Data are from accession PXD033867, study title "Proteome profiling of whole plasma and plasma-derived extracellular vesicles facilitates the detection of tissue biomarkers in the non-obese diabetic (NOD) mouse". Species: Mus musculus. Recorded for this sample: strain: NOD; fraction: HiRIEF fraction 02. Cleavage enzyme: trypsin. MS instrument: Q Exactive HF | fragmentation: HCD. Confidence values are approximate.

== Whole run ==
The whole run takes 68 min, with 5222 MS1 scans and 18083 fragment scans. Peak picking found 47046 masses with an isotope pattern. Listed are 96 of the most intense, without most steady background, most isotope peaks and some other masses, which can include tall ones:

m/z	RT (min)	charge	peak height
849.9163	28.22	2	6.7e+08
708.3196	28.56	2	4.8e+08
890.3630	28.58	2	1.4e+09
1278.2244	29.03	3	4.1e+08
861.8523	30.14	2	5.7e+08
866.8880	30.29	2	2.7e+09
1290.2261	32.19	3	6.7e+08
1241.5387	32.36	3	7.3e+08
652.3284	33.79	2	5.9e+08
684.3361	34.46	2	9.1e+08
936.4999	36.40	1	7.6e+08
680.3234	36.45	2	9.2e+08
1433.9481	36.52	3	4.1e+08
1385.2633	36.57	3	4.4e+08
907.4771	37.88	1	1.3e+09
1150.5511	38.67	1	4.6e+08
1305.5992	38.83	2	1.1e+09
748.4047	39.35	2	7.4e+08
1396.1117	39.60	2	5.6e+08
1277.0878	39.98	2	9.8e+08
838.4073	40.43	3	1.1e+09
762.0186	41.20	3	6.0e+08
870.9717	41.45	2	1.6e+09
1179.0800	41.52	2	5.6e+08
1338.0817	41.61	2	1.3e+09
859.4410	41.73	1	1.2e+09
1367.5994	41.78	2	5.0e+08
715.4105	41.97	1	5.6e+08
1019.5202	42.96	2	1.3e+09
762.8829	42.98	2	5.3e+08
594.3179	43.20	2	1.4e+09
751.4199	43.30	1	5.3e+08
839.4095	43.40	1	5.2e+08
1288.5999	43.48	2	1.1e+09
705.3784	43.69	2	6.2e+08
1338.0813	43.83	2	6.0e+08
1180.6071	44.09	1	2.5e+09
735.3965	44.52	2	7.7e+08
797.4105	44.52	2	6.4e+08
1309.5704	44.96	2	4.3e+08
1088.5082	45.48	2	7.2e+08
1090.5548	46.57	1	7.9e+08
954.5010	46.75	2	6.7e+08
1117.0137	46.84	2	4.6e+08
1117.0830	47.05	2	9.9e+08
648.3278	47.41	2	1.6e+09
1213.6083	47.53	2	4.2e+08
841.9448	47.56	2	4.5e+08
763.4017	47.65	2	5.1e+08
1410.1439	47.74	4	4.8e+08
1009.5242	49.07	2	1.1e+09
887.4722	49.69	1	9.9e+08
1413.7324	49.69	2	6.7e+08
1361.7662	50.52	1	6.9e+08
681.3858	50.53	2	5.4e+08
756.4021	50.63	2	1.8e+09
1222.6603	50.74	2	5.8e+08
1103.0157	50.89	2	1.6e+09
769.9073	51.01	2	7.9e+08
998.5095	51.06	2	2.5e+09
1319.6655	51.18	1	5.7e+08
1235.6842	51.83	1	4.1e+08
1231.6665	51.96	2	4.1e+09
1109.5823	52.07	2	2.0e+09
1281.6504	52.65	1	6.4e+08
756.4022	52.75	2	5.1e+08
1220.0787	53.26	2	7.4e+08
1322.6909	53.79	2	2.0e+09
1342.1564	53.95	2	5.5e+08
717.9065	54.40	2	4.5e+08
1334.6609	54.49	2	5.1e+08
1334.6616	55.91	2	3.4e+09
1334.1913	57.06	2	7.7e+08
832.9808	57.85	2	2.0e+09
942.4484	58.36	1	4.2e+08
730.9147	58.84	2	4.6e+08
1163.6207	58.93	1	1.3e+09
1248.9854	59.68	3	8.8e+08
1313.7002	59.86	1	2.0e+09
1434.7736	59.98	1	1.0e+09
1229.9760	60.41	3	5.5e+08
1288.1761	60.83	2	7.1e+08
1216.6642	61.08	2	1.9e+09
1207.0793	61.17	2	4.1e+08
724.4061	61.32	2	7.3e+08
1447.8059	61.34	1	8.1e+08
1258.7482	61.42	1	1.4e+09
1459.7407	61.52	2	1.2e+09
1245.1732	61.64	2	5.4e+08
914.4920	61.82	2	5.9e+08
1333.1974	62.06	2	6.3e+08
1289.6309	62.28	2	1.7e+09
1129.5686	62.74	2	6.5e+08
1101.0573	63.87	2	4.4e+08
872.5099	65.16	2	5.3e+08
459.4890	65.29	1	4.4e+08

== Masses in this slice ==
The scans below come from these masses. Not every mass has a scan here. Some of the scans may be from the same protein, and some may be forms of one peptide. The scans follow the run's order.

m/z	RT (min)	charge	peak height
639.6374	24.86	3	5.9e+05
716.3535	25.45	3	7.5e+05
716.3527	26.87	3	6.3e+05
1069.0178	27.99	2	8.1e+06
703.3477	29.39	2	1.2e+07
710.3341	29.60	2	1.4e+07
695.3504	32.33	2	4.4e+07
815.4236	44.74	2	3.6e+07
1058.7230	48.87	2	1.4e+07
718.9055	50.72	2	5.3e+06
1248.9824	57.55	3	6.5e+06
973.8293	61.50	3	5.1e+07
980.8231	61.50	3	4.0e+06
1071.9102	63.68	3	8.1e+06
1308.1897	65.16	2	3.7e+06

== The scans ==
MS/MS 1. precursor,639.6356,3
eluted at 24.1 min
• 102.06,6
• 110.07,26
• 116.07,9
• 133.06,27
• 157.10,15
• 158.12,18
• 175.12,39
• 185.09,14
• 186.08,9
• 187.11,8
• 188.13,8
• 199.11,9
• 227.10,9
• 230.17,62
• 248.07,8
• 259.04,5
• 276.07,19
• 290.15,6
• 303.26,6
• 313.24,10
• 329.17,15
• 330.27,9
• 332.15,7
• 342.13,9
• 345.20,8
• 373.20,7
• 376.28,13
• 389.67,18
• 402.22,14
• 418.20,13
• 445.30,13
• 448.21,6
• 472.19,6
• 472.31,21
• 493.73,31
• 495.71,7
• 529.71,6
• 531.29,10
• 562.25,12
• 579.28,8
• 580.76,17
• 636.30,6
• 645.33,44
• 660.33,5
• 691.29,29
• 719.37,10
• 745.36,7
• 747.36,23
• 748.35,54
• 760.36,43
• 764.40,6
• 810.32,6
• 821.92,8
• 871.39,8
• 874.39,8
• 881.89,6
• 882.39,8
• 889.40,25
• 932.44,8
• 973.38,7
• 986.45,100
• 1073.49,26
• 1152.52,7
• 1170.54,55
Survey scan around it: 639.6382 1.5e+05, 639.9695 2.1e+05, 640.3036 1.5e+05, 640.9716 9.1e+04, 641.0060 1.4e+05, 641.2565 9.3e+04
Best candidate: DC(+57.02)NK(+229.16)PSPEDNIQDR
Posterior probability: 0.99
Matched peaks:
• 102.06,6 "immonium E"
• 110.07,26 "?"
• 116.07,9 "?"
• 133.06,27 "?"
• 157.10,15 "PS-CO internal"
• 158.12,18 "?"
• 175.12,39 "y1"
• 185.09,14 "PS internal"
• 186.08,9 "?"
• 187.11,8 "?"
• 188.13,8 "?"
• 199.11,9 "PE-CO internal"
• 227.10,9 "PE internal"
• 230.17,62 "cleaved tag"
• 248.07,8 "a2"
• 259.04,5 "?"
• 276.07,19 "b2"
• 290.15,6 "y2"
• 303.26,6 "?"
• 313.24,10 "?"
• 329.17,15 "?"
• 330.27,9 "?"
• 332.15,7 "?"
• 342.13,9 "PED internal"
• 345.20,8 "?"
• 373.20,7 "?"
• 376.28,13 "?"
• 389.67,18 "?"
• 402.22,14 "?"
• 418.20,13 "y3"
• 445.30,13 "?"
• 448.21,6 "?"
• 472.19,6 "?"
• 472.31,21 "NK(+229.16) internal"
• 493.73,31 "y8++"
• 495.71,7 "?"
• 529.71,6 "?"
• 531.29,10 "y4"
• 562.25,12 "?"
• 579.28,8 "b8++"
• 580.76,17 "?"
• 636.30,6 "?"
• 645.33,44 "y5"
• 660.33,5 "?"
• 691.29,29 "?"
• 719.37,10 "a4"
• 745.36,7 "?"
• 747.36,23 "b4"
• 748.35,54 "?"
• 760.36,43 "y6"
• 764.40,6 "y11++"
• 810.32,6 "?"
• 821.92,8 "?"
• 871.39,8 "y7-H2O"
• 874.39,8 "?"
• 881.89,6 "?"
• 882.39,8 "?"
• 889.40,25 "y7"
• 932.44,8 "?"
• 973.38,7 "?"
• 986.45,100 "y8"
• 1073.49,26 "y9"
• 1152.52,7 "y10-H2O"
• 1170.54,55 "y10"

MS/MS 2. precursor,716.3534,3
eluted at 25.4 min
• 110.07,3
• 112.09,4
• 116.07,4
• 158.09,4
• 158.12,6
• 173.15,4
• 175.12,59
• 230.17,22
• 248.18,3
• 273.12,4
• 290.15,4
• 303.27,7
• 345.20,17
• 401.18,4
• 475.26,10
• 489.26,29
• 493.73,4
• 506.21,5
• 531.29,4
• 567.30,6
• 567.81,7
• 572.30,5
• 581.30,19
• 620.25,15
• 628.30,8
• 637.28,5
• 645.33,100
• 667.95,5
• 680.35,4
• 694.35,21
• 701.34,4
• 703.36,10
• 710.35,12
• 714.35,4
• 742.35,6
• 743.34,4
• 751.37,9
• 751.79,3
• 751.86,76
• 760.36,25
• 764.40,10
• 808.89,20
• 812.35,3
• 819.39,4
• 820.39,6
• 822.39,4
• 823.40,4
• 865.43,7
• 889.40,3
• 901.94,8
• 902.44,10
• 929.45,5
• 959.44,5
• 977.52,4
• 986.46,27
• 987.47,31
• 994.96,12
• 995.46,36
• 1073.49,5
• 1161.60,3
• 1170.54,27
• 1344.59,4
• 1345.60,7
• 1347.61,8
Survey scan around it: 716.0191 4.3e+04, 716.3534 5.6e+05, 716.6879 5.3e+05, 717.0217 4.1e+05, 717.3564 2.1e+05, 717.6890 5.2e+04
Relative to scan 1, this peptide measures about 230.15 Da heavier. Shared peaks include that scan's y5, y6, y7, y8, y8++, y9, y10 and y11++. Moved by the same mass, divided by the ion's charge: scan 1's b4 to 977.52, b8++ to 694.35.
Best candidate: (+229.16)-DC(+57.02)N(+0.98)K(+229.16)PSPEDNIQDR
Posterior probability: 0.99
Matched peaks:
• 110.07,3 "?"
• 112.09,4 "immonium R-NH3"
• 116.07,4 "?"
• 158.09,4 "y1-NH3"
• 158.12,6 "?"
• 173.15,4 "?"
• 175.12,59 "y1"
• 230.17,22 "cleaved tag"
• 248.18,3 "?"
• 273.12,4 "y2-NH3"
• 290.15,4 "y2"
• 303.27,7 "?"
• 345.20,17 "b1"
• 401.18,4 "y3-NH3"
• 475.26,10 "?"
• 489.26,29 "b4++"
• 493.73,4 "y8++"
• 506.21,5 "?"
• 531.29,4 "y4"
• 567.30,6 "?"
• 567.81,7 "?"
• 572.30,5 "b6-H2O++"
• 581.30,19 "b6++"
• 620.25,15 "b3"
• 628.30,8 "y5-NH3"
• 637.28,5 "?"
• 645.33,100 "y5"
• 667.95,5 "?"
• 680.35,4 "?"
• 694.35,21 "b8++"
• 701.34,4 "?"
• 703.36,10 "?"
• 710.35,12 "p-H2O+++"
• 714.35,4 "?"
• 742.35,6 "y6-H2O"
• 743.34,4 "?"
• 751.37,9 "?"
• 751.79,3 "?"
• 751.86,76 "b9++"
• 760.36,25 "y6"
• 764.40,10 "y11++"
• 808.89,20 "b10++"
• 812.35,3 "?"
• 819.39,4 "?"
• 820.39,6 "?"
• 822.39,4 "?"
• 823.40,4 "?"
• 865.43,7 "b11++"
• 889.40,3 "y7"
• 901.94,8 "y13++"
• 902.44,10 "y13++ 13C"
• 929.45,5 "b12++"
• 959.44,5 "?"
• 977.52,4 "b4"
• 986.46,27 "y8"
• 987.47,31 "y8 13C"
• 994.96,12 "?"
• 995.46,36 "?"
• 1073.49,5 "y9"
• 1161.60,3 "b6"
• 1170.54,27 "y10"
• 1344.59,4 "?"
• 1345.60,7 "?"
• 1347.61,8 "?"

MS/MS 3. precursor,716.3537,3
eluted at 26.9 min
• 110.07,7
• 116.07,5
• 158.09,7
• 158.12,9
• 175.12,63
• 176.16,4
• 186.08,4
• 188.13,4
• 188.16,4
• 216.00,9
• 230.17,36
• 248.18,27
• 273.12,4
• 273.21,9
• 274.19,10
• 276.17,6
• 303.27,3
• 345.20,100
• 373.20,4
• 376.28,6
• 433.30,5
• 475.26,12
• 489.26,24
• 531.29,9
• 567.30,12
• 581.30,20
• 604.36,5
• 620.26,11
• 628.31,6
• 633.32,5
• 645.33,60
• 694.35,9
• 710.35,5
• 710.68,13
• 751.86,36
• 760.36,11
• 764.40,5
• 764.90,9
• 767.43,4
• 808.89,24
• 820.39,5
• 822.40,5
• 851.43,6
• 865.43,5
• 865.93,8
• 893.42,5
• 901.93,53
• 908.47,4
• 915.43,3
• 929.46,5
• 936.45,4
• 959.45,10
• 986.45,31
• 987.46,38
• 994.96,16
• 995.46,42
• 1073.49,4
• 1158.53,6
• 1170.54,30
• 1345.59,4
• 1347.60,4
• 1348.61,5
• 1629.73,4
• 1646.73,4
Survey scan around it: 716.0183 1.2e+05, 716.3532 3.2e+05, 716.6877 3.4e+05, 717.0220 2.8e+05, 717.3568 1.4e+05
The same precursor as scan 2. The peaks in common include scan 2's y4, y5, y6, y8, y9, y10, y11++ and y13++.
Best candidate: (+229.16)-DC(+57.02)N(+0.98)K(+229.16)PSPEDNIQDR
Posterior probability: 0.99
Matched peaks:
• 110.07,7 "?"
• 116.07,5 "?"
• 158.09,7 "y1-NH3"
• 158.12,9 "?"
• 175.12,63 "y1"
• 176.16,4 "?"
• 186.08,4 "?"
• 188.13,4 "?"
• 188.16,4 "?"
• 216.00,9 "?"
• 230.17,36 "cleaved tag"
• 248.18,27 "?"
• 273.12,4 "y2-NH3"
• 273.21,9 "?"
• 274.19,10 "?"
• 276.17,6 "?"
• 303.27,3 "?"
• 345.20,100 "b1"
• 373.20,4 "?"
• 376.28,6 "?"
• 433.30,5 "?"
• 475.26,12 "?"
• 489.26,24 "b4++"
• 531.29,9 "y4"
• 567.30,12 "?"
• 581.30,20 "b6++"
• 604.36,5 "?"
• 620.26,11 "b3"
• 628.31,6 "y5-NH3"
• 633.32,5 "C(+57.02)N(+0.98)K(+229.16) internal"
• 645.33,60 "y5"
• 694.35,9 "b8++"
• 710.35,5 "p-H2O+++"
• 710.68,13 "p-NH3+++"
• 751.86,36 "b9++"
• 760.36,11 "y6"
• 764.40,5 "y11++"
• 764.90,9 "?"
• 767.43,4 "?"
• 808.89,24 "b10++"
• 820.39,5 "?"
• 822.40,5 "?"
• 851.43,6 "?"
• 865.43,5 "b11++"
• 865.93,8 "b11++ 13C"
• 893.42,5 "y13-NH3++"
• 901.93,53 "y13++"
• 908.47,4 "?"
• 915.43,3 "?"
• 929.46,5 "b12++"
• 936.45,4 "?"
• 959.45,10 "?"
• 986.45,31 "y8"
• 987.46,38 "y8 13C"
• 994.96,16 "?"
• 995.46,42 "?"
• 1073.49,4 "y9"
• 1158.53,6 "?"
• 1170.54,30 "y10"
• 1345.59,4 "?"
• 1347.60,4 "?"
• 1348.61,5 "?"
• 1629.73,4 "?"
• 1646.73,4 "?"

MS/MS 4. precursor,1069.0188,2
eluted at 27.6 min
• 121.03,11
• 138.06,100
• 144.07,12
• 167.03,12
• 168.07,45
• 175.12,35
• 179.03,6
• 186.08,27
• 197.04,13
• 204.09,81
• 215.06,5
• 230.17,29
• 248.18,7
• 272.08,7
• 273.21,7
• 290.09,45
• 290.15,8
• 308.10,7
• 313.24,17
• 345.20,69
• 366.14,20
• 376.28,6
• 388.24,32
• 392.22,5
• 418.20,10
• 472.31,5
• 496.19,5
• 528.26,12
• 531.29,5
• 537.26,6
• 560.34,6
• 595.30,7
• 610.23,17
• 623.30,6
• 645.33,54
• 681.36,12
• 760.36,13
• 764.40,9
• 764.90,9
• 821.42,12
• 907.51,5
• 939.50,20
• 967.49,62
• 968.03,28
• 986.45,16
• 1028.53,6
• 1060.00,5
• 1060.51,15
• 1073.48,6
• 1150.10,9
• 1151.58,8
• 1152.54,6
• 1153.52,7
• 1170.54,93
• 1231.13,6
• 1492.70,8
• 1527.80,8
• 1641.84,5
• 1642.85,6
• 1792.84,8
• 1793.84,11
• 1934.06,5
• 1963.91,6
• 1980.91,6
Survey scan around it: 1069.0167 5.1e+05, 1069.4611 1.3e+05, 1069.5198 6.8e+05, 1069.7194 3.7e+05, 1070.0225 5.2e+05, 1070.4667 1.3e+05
Relative to scan 1, this peptide measures about 220.14 Da heavier. Recurring here: scan 1's y3, y4, y5, y6, y8, y9, y10 and y11++. Shifted by that mass: scan 1's b2 to 496.19, b4 to 967.49.
Best candidate: (+229.16)-DC(+47.98)NK(+229.16)PSPEDNIQDR
Posterior probability: 0.90
Matched peaks:
• 121.03,11 "?"
• 138.06,100 "?"
• 144.07,12 "?"
• 167.03,12 "?"
• 168.07,45 "?"
• 175.12,35 "y1"
• 179.03,6 "?"
• 186.08,27 "?"
• 197.04,13 "?"
• 204.09,81 "?"
• 215.06,5 "?"
• 230.17,29 "cleaved tag"
• 248.18,7 "?"
• 272.08,7 "?"
• 273.21,7 "?"
• 290.09,45 "?"
• 290.15,8 "y2"
• 308.10,7 "?"
• 313.24,17 "?"
• 345.20,69 "b1"
• 366.14,20 "?"
• 376.28,6 "?"
• 388.24,32 "?"
• 392.22,5 "?"
• 418.20,10 "y3"
• 472.31,5 "NK(+229.16) internal"
• 496.19,5 "b2"
• 528.26,12 "?"
• 531.29,5 "y4"
• 537.26,6 "?"
• 560.34,6 "?"
• 595.30,7 "?"
• 610.23,17 "b3"
• 623.30,6 "C(+47.98)NK(+229.16) internal"
• 645.33,54 "y5"
• 681.36,12 "?"
• 760.36,13 "y6"
• 764.40,9 "y11++"
• 764.90,9 "y11++ 13C"
• 821.42,12 "y12++"
• 907.51,5 "?"
• 939.50,20 "a4"
• 967.49,62 "b4"
• 968.03,28 "?"
• 986.45,16 "y8"
• 1028.53,6 "?"
• 1060.00,5 "p-H2O++"
• 1060.51,15 "p-NH3++"
• 1073.48,6 "y9"
• 1150.10,9 "?"
• 1151.58,8 "b6"
• 1152.54,6 "?"
• 1153.52,7 "y10-NH3"
• 1170.54,93 "y10"
• 1231.13,6 "?"
• 1492.70,8 "b9"
• 1527.80,8 "y11"
• 1641.84,5 "y12"
• 1642.85,6 "y12 13C"
• 1792.84,8 "y13"
• 1793.84,11 "y13 13C"
• 1934.06,5 "?"
• 1963.91,6 "?"
• 1980.91,6 "?"

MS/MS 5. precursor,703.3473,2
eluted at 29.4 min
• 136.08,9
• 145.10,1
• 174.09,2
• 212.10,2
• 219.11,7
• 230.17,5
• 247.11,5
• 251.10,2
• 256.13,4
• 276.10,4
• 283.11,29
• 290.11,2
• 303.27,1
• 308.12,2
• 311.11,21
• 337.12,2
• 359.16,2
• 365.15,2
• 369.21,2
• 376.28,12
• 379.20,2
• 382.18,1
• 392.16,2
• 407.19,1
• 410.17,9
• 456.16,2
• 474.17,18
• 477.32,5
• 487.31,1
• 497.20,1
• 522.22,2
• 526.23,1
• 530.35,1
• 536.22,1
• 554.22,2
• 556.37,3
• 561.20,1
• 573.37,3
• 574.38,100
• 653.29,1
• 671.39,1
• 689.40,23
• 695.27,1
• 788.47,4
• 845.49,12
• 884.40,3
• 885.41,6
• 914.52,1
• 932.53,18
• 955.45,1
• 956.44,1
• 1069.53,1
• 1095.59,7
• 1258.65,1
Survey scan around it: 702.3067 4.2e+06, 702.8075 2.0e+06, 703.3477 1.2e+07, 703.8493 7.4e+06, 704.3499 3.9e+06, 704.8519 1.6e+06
Best candidate: M(+15.99)YYSGVDPTK(+229.16)
Posterior probability: 0.99
Matched peaks:
• 136.08,9 "immonium Y"
• 145.10,1 "?"
• 174.09,2 "?"
• 212.10,2 "?"
• 219.11,7 "?"
• 230.17,5 "cleaved tag"
• 247.11,5 "b2-CH4SO"
• 251.10,2 "YS internal"
• 256.13,4 "?"
• 276.10,4 "?"
• 283.11,29 "a2"
• 290.11,2 "YSG-H2O internal"
• 303.27,1 "?"
• 308.12,2 "YSG internal"
• 311.11,21 "b2"
• 337.12,2 "?"
• 359.16,2 "SGVD internal"
• 365.15,2 "?"
• 369.21,2 "?"
• 376.28,12 "y1"
• 379.20,2 "?"
• 382.18,1 "?"
• 392.16,2 "?"
• 407.19,1 "YSGV internal"
• 410.17,9 "b3-CH4SO"
• 456.16,2 "b3-H2O"
• 474.17,18 "b3"
• 477.32,5 "y2"
• 487.31,1 "?"
• 497.20,1 "b4-CH4SO"
• 522.22,2 "?"
• 526.23,1 "?"
• 530.35,1 "?"
• 536.22,1 "?"
• 554.22,2 "b5-CH4SO"
• 556.37,3 "y3-H2O"
• 561.20,1 "b4"
• 573.37,3 "?"
• 574.38,100 "y3"
• 653.29,1 "b6-CH4SO"
• 671.39,1 "y4-H2O"
• 689.40,23 "y4"
• 695.27,1 "?"
• 788.47,4 "y5"
• 845.49,12 "y6"
• 884.40,3 "?"
• 885.41,6 "?"
• 914.52,1 "y7-H2O"
• 932.53,18 "y7"
• 955.45,1 "?"
• 956.44,1 "?"
• 1069.53,1 "?"
• 1095.59,7 "y8"
• 1258.65,1 "y9"

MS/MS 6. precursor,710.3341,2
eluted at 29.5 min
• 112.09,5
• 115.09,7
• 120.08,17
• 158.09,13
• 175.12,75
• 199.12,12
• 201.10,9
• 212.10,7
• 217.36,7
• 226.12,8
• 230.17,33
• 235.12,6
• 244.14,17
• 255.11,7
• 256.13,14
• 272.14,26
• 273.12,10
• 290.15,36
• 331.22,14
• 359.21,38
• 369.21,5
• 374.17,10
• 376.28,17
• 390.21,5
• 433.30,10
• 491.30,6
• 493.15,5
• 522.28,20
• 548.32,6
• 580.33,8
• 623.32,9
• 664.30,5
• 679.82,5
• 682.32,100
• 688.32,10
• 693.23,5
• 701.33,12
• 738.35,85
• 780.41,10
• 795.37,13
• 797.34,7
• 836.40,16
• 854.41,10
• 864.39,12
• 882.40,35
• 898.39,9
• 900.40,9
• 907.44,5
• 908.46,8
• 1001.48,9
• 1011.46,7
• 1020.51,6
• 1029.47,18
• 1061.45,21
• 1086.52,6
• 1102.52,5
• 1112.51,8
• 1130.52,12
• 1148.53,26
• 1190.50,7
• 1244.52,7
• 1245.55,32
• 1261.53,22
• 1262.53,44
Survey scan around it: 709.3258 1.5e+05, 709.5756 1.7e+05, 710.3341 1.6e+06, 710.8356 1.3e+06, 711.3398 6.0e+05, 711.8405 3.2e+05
Best candidate: (+229.16)-EYTDGSFTN(+0.98)R
Posterior probability: 0.99
Matched peaks:
• 112.09,5 "immonium R-NH3"
• 115.09,7 "?"
• 120.08,17 "immonium F"
• 158.09,13 "y1-NH3"
• 175.12,75 "y1"
• 199.12,12 "?"
• 201.10,9 "?"
• 212.10,7 "?"
• 217.36,7 "?"
• 226.12,8 "?"
• 230.17,33 "cleaved tag"
• 235.12,6 "?"
• 244.14,17 "?"
• 255.11,7 "?"
• 256.13,14 "?"
• 272.14,26 "y2-H2O"
• 273.12,10 "y2-NH3"
• 290.15,36 "y2"
• 331.22,14 "a1"
• 359.21,38 "b1"
• 369.21,5 "?"
• 374.17,10 "y3-NH3"
• 376.28,17 "?"
• 390.21,5 "?"
• 433.30,10 "?"
• 491.30,6 "?"
• 493.15,5 "?"
• 522.28,20 "b2"
• 548.32,6 "?"
• 580.33,8 "?"
• 623.32,9 "b3"
• 664.30,5 "y6-H2O"
• 679.82,5 "?"
• 682.32,100 "y6"
• 688.32,10 "?"
• 693.23,5 "?"
• 701.33,12 "p-H2O++"
• 738.35,85 "b4"
• 780.41,10 "?"
• 795.37,13 "b5"
• 797.34,7 "y7"
• 836.40,16 "?"
• 854.41,10 "a6"
• 864.39,12 "b6-H2O"
• 882.40,35 "b6"
• 898.39,9 "y8"
• 900.40,9 "?"
• 907.44,5 "?"
• 908.46,8 "?"
• 1001.48,9 "a7"
• 1011.46,7 "b7-H2O"
• 1020.51,6 "?"
• 1029.47,18 "b7"
• 1061.45,21 "y9"
• 1086.52,6 "?"
• 1102.52,5 "a8"
• 1112.51,8 "b8-H2O"
• 1130.52,12 "b8"
• 1148.53,26 "?"
• 1190.50,7 "?"
• 1244.52,7 "?"
• 1245.55,32 "b9"
• 1261.53,22 "?"
• 1262.53,44 "?"

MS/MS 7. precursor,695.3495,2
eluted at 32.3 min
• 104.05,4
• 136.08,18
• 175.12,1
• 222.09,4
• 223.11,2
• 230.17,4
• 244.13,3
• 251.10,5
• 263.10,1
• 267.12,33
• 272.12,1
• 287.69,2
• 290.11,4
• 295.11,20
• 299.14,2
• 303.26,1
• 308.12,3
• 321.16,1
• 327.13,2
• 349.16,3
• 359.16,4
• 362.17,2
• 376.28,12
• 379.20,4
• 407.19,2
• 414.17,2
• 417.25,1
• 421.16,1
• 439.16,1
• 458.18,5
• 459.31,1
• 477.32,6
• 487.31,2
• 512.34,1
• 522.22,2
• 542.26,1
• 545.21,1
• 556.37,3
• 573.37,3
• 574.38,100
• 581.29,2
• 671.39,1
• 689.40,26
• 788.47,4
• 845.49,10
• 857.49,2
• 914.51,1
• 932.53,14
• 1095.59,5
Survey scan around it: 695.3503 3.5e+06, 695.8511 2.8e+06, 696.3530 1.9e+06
Against scan 5, the neutral mass is about 16.00 Da lighter. Recurring here: scan 5's y1, y2, y3, y4, y5, y6, y7 and y8. Moved by the same mass: that scan's b2 to 295.11, b3 to 458.18, b4 to 545.21.
Best candidate: MYYSGVDPTK(+229.16)
Posterior probability: 0.99
Matched peaks:
• 104.05,4 "immonium M"
• 136.08,18 "immonium Y"
• 175.12,1 "?"
• 222.09,4 "?"
• 223.11,2 "YS-CO internal"
• 230.17,4 "cleaved tag"
• 244.13,3 "SGV internal"
• 251.10,5 "YS internal"
• 263.10,1 "?"
• 267.12,33 "a2"
• 272.12,1 "GVD internal"
• 287.69,2 "?"
• 290.11,4 "YSG-H2O internal"
• 295.11,20 "b2"
• 299.14,2 "YY-CO internal"
• 303.26,1 "?"
• 308.12,3 "YSG internal"
• 321.16,1 "?"
• 327.13,2 "YY internal"
• 349.16,3 "?"
• 359.16,4 "SGVD internal"
• 362.17,2 "?"
• 376.28,12 "y1"
• 379.20,4 "?"
• 407.19,2 "YSGV internal"
• 414.17,2 "YYS internal"
• 417.25,1 "?"
• 421.16,1 "?"
• 439.16,1 "?"
• 458.18,5 "b3"
• 459.31,1 "y2-H2O"
• 477.32,6 "y2"
• 487.31,2 "?"
• 512.34,1 "?"
• 522.22,2 "?"
• 542.26,1 "?"
• 545.21,1 "b4"
• 556.37,3 "y3-H2O"
• 573.37,3 "?"
• 574.38,100 "y3"
• 581.29,2 "?"
• 671.39,1 "y4-H2O"
• 689.40,26 "y4"
• 788.47,4 "y5"
• 845.49,10 "y6"
• 857.49,2 "?"
• 914.51,1 "y7-H2O"
• 932.53,14 "y7"
• 1095.59,5 "y8"

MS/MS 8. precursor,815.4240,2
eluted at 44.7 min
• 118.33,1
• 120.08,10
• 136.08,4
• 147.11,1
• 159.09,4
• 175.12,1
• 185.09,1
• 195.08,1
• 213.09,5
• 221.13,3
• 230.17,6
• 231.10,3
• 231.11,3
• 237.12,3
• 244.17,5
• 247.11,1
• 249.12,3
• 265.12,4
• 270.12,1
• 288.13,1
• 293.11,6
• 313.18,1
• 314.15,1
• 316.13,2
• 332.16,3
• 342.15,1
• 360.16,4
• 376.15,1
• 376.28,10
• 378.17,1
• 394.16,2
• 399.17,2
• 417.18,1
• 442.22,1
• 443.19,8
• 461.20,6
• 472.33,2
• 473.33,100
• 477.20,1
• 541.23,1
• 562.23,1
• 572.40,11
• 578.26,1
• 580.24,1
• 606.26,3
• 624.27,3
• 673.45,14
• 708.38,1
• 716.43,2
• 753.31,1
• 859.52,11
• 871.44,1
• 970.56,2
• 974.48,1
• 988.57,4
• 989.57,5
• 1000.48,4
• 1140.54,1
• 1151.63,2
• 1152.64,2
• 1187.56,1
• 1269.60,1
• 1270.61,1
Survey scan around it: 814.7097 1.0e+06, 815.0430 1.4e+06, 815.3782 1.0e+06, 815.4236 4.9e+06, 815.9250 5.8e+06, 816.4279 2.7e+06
Best candidate: ETFTYEWTVPK(+229.16)
Posterior probability: 0.99
Matched peaks:
• 118.33,1 "?"
• 120.08,10 "immonium F"
• 136.08,4 "immonium Y"
• 147.11,1 "?"
• 159.09,4 "immonium W"
• 175.12,1 "?"
• 185.09,1 "?"
• 195.08,1 "?"
• 213.09,5 "b2-H2O"
• 221.13,3 "TF-CO internal"
• 230.17,6 "cleaved tag"
• 231.10,3 "b2"
• 231.11,3 "TF-H2O internal"
• 237.12,3 "TY-CO internal"
• 244.17,5 "?"
• 247.11,1 "TY-H2O internal"
• 249.12,3 "TF internal"
• 265.12,4 "TY internal"
• 270.12,1 "WT-H2O internal"
• 288.13,1 "WT internal"
• 293.11,6 "YE internal"
• 313.18,1 "?"
• 314.15,1 "?"
• 316.13,2 "EW internal"
• 332.16,3 "?"
• 342.15,1 "?"
• 360.16,4 "b3-H2O"
• 376.15,1 "TYE-H2O internal"
• 376.28,10 "y1"
• 378.17,1 "b3"
• 394.16,2 "TYE internal"
• 399.17,2 "EWT-H2O internal"
• 417.18,1 "EWT internal"
• 442.22,1 "?"
• 443.19,8 "?"
• 461.20,6 "b4-H2O"
• 472.33,2 "?"
• 473.33,100 "y2"
• 477.20,1 "?"
• 541.23,1 "FTYE internal"
• 562.23,1 "?"
• 572.40,11 "y3"
• 578.26,1 "?"
• 580.24,1 "TYEW internal"
• 606.26,3 "?"
• 624.27,3 "b5-H2O"
• 673.45,14 "y4"
• 708.38,1 "?"
• 716.43,2 "?"
• 753.31,1 "b6-H2O"
• 859.52,11 "y5"
• 871.44,1 "?"
• 970.56,2 "y6-H2O"
• 974.48,1 "?"
• 988.57,4 "y6"
• 989.57,5 "y6 13C"
• 1000.48,4 "?"
• 1140.54,1 "?"
• 1151.63,2 "y7"
• 1152.64,2 "y7 13C"
• 1187.56,1 "?"
• 1269.60,1 "?"
• 1270.61,1 "?"

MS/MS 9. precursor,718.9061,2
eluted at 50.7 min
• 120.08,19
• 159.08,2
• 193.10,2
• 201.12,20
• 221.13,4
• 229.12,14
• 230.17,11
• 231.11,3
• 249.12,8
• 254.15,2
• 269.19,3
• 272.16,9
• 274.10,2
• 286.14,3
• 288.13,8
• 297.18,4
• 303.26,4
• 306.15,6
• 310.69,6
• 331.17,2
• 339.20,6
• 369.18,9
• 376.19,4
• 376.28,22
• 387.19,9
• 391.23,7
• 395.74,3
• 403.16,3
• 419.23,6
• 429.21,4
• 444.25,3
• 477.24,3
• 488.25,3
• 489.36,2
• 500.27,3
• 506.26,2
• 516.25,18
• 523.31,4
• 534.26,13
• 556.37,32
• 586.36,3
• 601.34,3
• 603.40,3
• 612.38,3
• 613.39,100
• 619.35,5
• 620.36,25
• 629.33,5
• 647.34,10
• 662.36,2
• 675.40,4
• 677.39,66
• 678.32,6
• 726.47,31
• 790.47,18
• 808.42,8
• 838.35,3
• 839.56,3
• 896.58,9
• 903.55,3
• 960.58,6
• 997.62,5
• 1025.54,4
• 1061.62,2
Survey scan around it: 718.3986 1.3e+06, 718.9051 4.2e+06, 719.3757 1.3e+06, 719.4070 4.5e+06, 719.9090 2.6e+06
Best candidate: DIFTGLIGPM(+15.99)K(+229.16)
Posterior probability: 0.99
Matched peaks:
• 120.08,19 "immonium F"
• 159.08,2 "TG internal"
• 193.10,2 "?"
• 201.12,20 "a2"
• 221.13,4 "FT-CO internal"
• 229.12,14 "b2"
• 230.17,11 "cleaved tag"
• 231.11,3 "FT-H2O internal"
• 249.12,8 "FT internal"
• 254.15,2 "TGL-H2O internal"
• 269.19,3 "?"
• 272.16,9 "TGL internal"
• 274.10,2 "?"
• 286.14,3 "?"
• 288.13,8 "FTG-H2O internal"
• 297.18,4 "?"
• 303.26,4 "?"
• 306.15,6 "FTG internal"
• 310.69,6 "?"
• 331.17,2 "?"
• 339.20,6 "?"
• 369.18,9 "?"
• 376.19,4 "b3"
• 376.28,22 "y1"
• 387.19,9 "?"
• 391.23,7 "?"
• 395.74,3 "y5++"
• 403.16,3 "?"
• 419.23,6 "IFTG internal"
• 429.21,4 "?"
• 444.25,3 "?"
• 477.24,3 "b4"
• 488.25,3 "?"
• 489.36,2 "?"
• 500.27,3 "?"
• 506.26,2 "a5"
• 516.25,18 "b5-H2O"
• 523.31,4 "y2"
• 534.26,13 "b5"
• 556.37,32 "y3-CH4SO"
• 586.36,3 "?"
• 601.34,3 "?"
• 603.40,3 "?"
• 612.38,3 "?"
• 613.39,100 "y4-CH4SO"
• 619.35,5 "a6"
• 620.36,25 "y3"
• 629.33,5 "b6-H2O"
• 647.34,10 "b6"
• 662.36,2 "?"
• 675.40,4 "?"
• 677.39,66 "y4"
• 678.32,6 "?"
• 726.47,31 "y5-CH4SO"
• 790.47,18 "y5"
• 808.42,8 "?"
• 838.35,3 "?"
• 839.56,3 "y6-CH4SO"
• 896.58,9 "y7-CH4SO"
• 903.55,3 "y6"
• 960.58,6 "y7"
• 997.62,5 "y8-CH4SO"
• 1025.54,4 "?"
• 1061.62,2 "y8"

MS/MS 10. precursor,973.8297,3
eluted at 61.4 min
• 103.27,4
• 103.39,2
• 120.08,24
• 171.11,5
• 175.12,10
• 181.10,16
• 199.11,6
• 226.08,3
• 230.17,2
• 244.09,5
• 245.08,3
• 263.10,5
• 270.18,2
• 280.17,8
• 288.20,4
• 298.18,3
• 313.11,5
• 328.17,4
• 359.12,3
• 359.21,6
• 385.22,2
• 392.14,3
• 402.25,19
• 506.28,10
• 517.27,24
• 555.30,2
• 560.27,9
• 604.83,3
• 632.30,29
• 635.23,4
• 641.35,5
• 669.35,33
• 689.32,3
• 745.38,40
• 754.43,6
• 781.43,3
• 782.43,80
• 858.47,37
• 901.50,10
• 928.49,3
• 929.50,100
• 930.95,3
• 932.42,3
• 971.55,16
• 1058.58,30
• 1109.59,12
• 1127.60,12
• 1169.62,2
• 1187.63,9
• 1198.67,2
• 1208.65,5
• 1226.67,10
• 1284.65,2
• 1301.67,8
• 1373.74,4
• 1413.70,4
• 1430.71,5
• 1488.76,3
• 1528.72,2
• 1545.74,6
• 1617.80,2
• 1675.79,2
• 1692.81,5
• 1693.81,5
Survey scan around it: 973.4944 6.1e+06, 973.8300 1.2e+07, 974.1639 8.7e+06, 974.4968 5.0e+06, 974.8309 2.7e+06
Best candidate: (+229.16)-EFYLFPTVFDENESLLLDDNIR picked at isotope +1
Posterior probability: 0.99
Matched peaks:
• 103.27,4 "?"
• 103.39,2 "?"
• 120.08,24 "immonium F"
• 171.11,5 "PT-CO internal"
• 175.12,10 "y1"
• 181.10,16 "PT-H2O internal"
• 199.11,6 "PT internal"
• 226.08,3 "EN-H2O internal"
• 230.17,2 "cleaved tag"
• 244.09,5 "EN internal"
• 245.08,3 "DE internal"
• 263.10,5 "FD internal"
• 270.18,2 "?"
• 280.17,8 "PTV-H2O internal"
• 288.20,4 "y2"
• 298.18,3 "PTV internal"
• 313.11,5 "?"
• 328.17,4 "?"
• 359.12,3 "DEN internal"
• 359.21,6 "b1"
• 385.22,2 "y3-NH3"
• 392.14,3 "FDE internal"
• 402.25,19 "y3"
• 506.28,10 "b2"
• 517.27,24 "y4"
• 555.30,2 "?"
• 560.27,9 "PTVFD internal"
• 604.83,3 "?"
• 632.30,29 "y5"
• 635.23,4 "?"
• 641.35,5 "a3"
• 669.35,33 "b3"
• 689.32,3 "PTVFDE internal"
• 745.38,40 "y6"
• 754.43,6 "a4"
• 781.43,3 "?"
• 782.43,80 "b4"
• 858.47,37 "y7"
• 901.50,10 "a5"
• 928.49,3 "?"
• 929.50,100 "b5"
• 930.95,3 "?"
• 932.42,3 "?"
• 971.55,16 "y8"
• 1058.58,30 "y9"
• 1109.59,12 "b7-H2O"
• 1127.60,12 "b7"
• 1169.62,2 "y10-H2O"
• 1187.63,9 "y10"
• 1198.67,2 "a8"
• 1208.65,5 "b8-H2O"
• 1226.67,10 "b8"
• 1284.65,2 "y11-NH3"
• 1301.67,8 "y11"
• 1373.74,4 "b9"
• 1413.70,4 "?"
• 1430.71,5 "y12"
• 1488.76,3 "b10"
• 1528.72,2 "y13-NH3"
• 1545.74,6 "y13"
• 1617.80,2 "b11"
• 1675.79,2 "y14-NH3"
• 1692.81,5 "y14"
• 1693.81,5 "y14 13C"

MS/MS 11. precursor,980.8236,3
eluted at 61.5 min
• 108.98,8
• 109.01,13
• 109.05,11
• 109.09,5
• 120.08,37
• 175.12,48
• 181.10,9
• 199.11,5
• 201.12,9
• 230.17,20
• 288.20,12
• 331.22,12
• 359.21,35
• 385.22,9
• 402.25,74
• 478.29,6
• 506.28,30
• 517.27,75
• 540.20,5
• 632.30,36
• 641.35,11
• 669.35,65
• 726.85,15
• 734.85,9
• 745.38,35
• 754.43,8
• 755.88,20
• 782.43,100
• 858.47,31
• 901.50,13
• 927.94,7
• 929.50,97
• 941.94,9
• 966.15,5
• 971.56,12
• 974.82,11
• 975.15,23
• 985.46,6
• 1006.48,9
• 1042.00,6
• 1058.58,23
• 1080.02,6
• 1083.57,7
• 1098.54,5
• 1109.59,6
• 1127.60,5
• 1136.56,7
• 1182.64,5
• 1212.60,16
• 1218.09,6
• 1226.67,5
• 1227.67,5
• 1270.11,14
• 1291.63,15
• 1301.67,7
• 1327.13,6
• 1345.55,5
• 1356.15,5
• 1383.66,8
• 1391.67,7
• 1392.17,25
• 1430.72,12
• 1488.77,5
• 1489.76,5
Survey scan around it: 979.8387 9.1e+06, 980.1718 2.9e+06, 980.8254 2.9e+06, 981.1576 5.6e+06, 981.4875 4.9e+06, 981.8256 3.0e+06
Best candidate: (+229.16)-EFYLFPTVFDENESLLLDDNIR and a sodium ion in place of a proton (+21.982 Da), position not fixed by the fragments
Posterior probability: 0.90
Matched peaks:
• 108.98,8 "?"
• 109.01,13 "?"
• 109.05,11 "?"
• 109.09,5 "?"
• 120.08,37 "immonium F"
• 175.12,48 "y1"
• 181.10,9 "PT-H2O internal"
• 199.11,5 "PT internal"
• 201.12,9 "TV internal"
• 230.17,20 "cleaved tag"
• 288.20,12 "y2"
• 331.22,12 "a1"
• 359.21,35 "b1"
• 385.22,9 "y3-NH3"
• 402.25,74 "y3"
• 478.29,6 "a2"
• 506.28,30 "b2"
• 517.27,75 "y4"
• 540.20,5 "?"
• 632.30,36 "y5"
• 641.35,11 "a3"
• 669.35,65 "b3"
• 726.85,15 "?"
• 734.85,9 "?"
• 745.38,35 "y6"
• 754.43,8 "a4"
• 755.88,20 "?"
• 782.43,100 "b4"
• 858.47,31 "y7"
• 901.50,13 "a5"
• 927.94,7 "?"
• 929.50,97 "b5"
• 941.94,9 "?"
• 966.15,5 "?"
• 971.56,12 "y8"
• 974.82,11 "p-H2O+++"
• 975.15,23 "p-NH3+++"
• 985.46,6 "?"
• 1006.48,9 "y17++"
• 1042.00,6 "?"
• 1058.58,23 "y9"
• 1080.02,6 "y18++"
• 1083.57,7 "?"
• 1098.54,5 "?"
• 1109.59,6 "b7-H2O"
• 1127.60,5 "b7"
• 1136.56,7 "y19++"
• 1182.64,5 "?"
• 1212.60,16 "?"
• 1218.09,6 "y20++"
• 1226.67,5 "b8"
• 1227.67,5 "b8 13C"
• 1270.11,14 "?"
• 1291.63,15 "y21++"
• 1301.67,7 "y11"
• 1327.13,6 "?"
• 1345.55,5 "?"
• 1356.15,5 "?"
• 1383.66,8 "?"
• 1391.67,7 "?"
• 1392.17,25 "?"
• 1430.72,12 "y12"
• 1488.77,5 "?"
• 1489.76,5 "?"

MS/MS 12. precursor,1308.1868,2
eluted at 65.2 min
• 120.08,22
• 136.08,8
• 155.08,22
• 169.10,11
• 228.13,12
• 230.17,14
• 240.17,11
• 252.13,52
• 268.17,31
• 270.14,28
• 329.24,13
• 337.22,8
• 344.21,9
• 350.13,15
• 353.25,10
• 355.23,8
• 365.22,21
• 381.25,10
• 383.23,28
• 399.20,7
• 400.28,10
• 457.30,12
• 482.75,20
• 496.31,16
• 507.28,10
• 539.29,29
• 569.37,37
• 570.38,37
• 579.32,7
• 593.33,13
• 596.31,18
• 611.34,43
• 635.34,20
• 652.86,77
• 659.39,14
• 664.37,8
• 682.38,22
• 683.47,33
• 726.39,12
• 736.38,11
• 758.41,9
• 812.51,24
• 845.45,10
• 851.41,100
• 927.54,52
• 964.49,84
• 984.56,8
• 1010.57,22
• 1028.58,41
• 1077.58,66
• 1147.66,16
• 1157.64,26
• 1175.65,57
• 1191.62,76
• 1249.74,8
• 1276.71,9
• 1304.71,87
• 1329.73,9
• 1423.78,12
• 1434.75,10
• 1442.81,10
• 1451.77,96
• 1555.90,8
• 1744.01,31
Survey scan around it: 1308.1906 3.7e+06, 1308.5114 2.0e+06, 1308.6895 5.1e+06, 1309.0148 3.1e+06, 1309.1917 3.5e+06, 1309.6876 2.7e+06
Best candidate: (+229.16)-NYQTDIINLFPATLIDAYMVA
Posterior probability: 0.99
Matched peaks:
• 120.08,22 "immonium F"
• 136.08,8 "immonium Y"
• 155.08,22 "?"
• 169.10,11 "?"
• 228.13,12 "?"
• 230.17,14 "cleaved tag"
• 240.17,11 "?"
• 252.13,52 "PAT-H2O internal"
• 268.17,31 "?"
• 270.14,28 "PAT internal"
• 329.24,13 "?"
• 337.22,8 "?"
• 344.21,9 "b1"
• 350.13,15 "DAY internal"
• 353.25,10 "?"
• 355.23,8 "?"
• 365.22,21 "?"
• 381.25,10 "?"
• 383.23,28 "PATL internal"
• 399.20,7 "?"
• 400.28,10 "?"
• 457.30,12 "?"
• 482.75,20 "?"
• 496.31,16 "PATLI internal"
• 507.28,10 "b2"
• 539.29,29 "?"
• 569.37,37 "?"
• 570.38,37 "?"
• 579.32,7 "?"
• 593.33,13 "?"
• 596.31,18 "?"
• 611.34,43 "PATLID internal"
• 635.34,20 "b3"
• 652.86,77 "?"
• 659.39,14 "?"
• 664.37,8 "?"
• 682.38,22 "?"
• 683.47,33 "?"
• 726.39,12 "?"
• 736.38,11 "b4"
• 758.41,9 "?"
• 812.51,24 "?"
• 845.45,10 "?"
• 851.41,100 "b5"
• 927.54,52 "?"
• 964.49,84 "b6"
• 984.56,8 "?"
• 1010.57,22 "?"
• 1028.58,41 "?"
• 1077.58,66 "b7"
• 1147.66,16 "?"
• 1157.64,26 "?"
• 1175.65,57 "?"
• 1191.62,76 "b8"
• 1249.74,8 "?"
• 1276.71,9 "a9"
• 1304.71,87 "b9"
• 1329.73,9 "?"
• 1423.78,12 "a10"
• 1434.75,10 "b10-NH3"
• 1442.81,10 "?"
• 1451.77,96 "b10"
• 1555.90,8 "?"
• 1744.01,31 "?"

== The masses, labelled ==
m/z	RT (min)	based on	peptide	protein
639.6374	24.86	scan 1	DC(+57.02)NK(+229.16)PSPEDNIQDR	Cp
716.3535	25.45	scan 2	(+229.16)-DC(+57.02)N(+0.98)K(+229.16)PSPEDNIQDR	Cp
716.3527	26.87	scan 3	(+229.16)-DC(+57.02)N(+0.98)K(+229.16)PSPEDNIQDR	Cp
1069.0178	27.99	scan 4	(+229.16)-DC(+47.98)NK(+229.16)PSPEDNIQDR	Cp
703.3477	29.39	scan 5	M(+15.99)YYSGVDPTK(+229.16)	Cp
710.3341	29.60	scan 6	(+229.16)-EYTDGSFTN(+0.98)R	Cp
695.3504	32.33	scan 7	MYYSGVDPTK(+229.16)	Cp
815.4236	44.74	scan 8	ETFTYEWTVPK(+229.16)	Cp
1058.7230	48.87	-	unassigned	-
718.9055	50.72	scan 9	DIFTGLIGPM(+15.99)K(+229.16)	Cp
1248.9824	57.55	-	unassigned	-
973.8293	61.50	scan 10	(+229.16)-EFYLFPTVFDENESLLLDDNIR picked at isotope +1	Cp
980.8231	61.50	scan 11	(+229.16)-EFYLFPTVFDENESLLLDDNIR with a sodium ion in place of a proton (+21.982 Da) (unlocalised)	Cp
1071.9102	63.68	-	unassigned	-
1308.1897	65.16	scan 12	(+229.16)-NYQTDIINLFPATLIDAYMVA	Cp

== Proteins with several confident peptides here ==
- Scans 1, 2, 3, 4, 5, 6, 7, 8, 9, 10, 11 and 12: 7 peptides of Ceruloplasmin (Cp, Q61147). These scans cover residues 307-327, 355-368, 426-435, 508-518, 533-553 and 572-593 of its 1061 residues.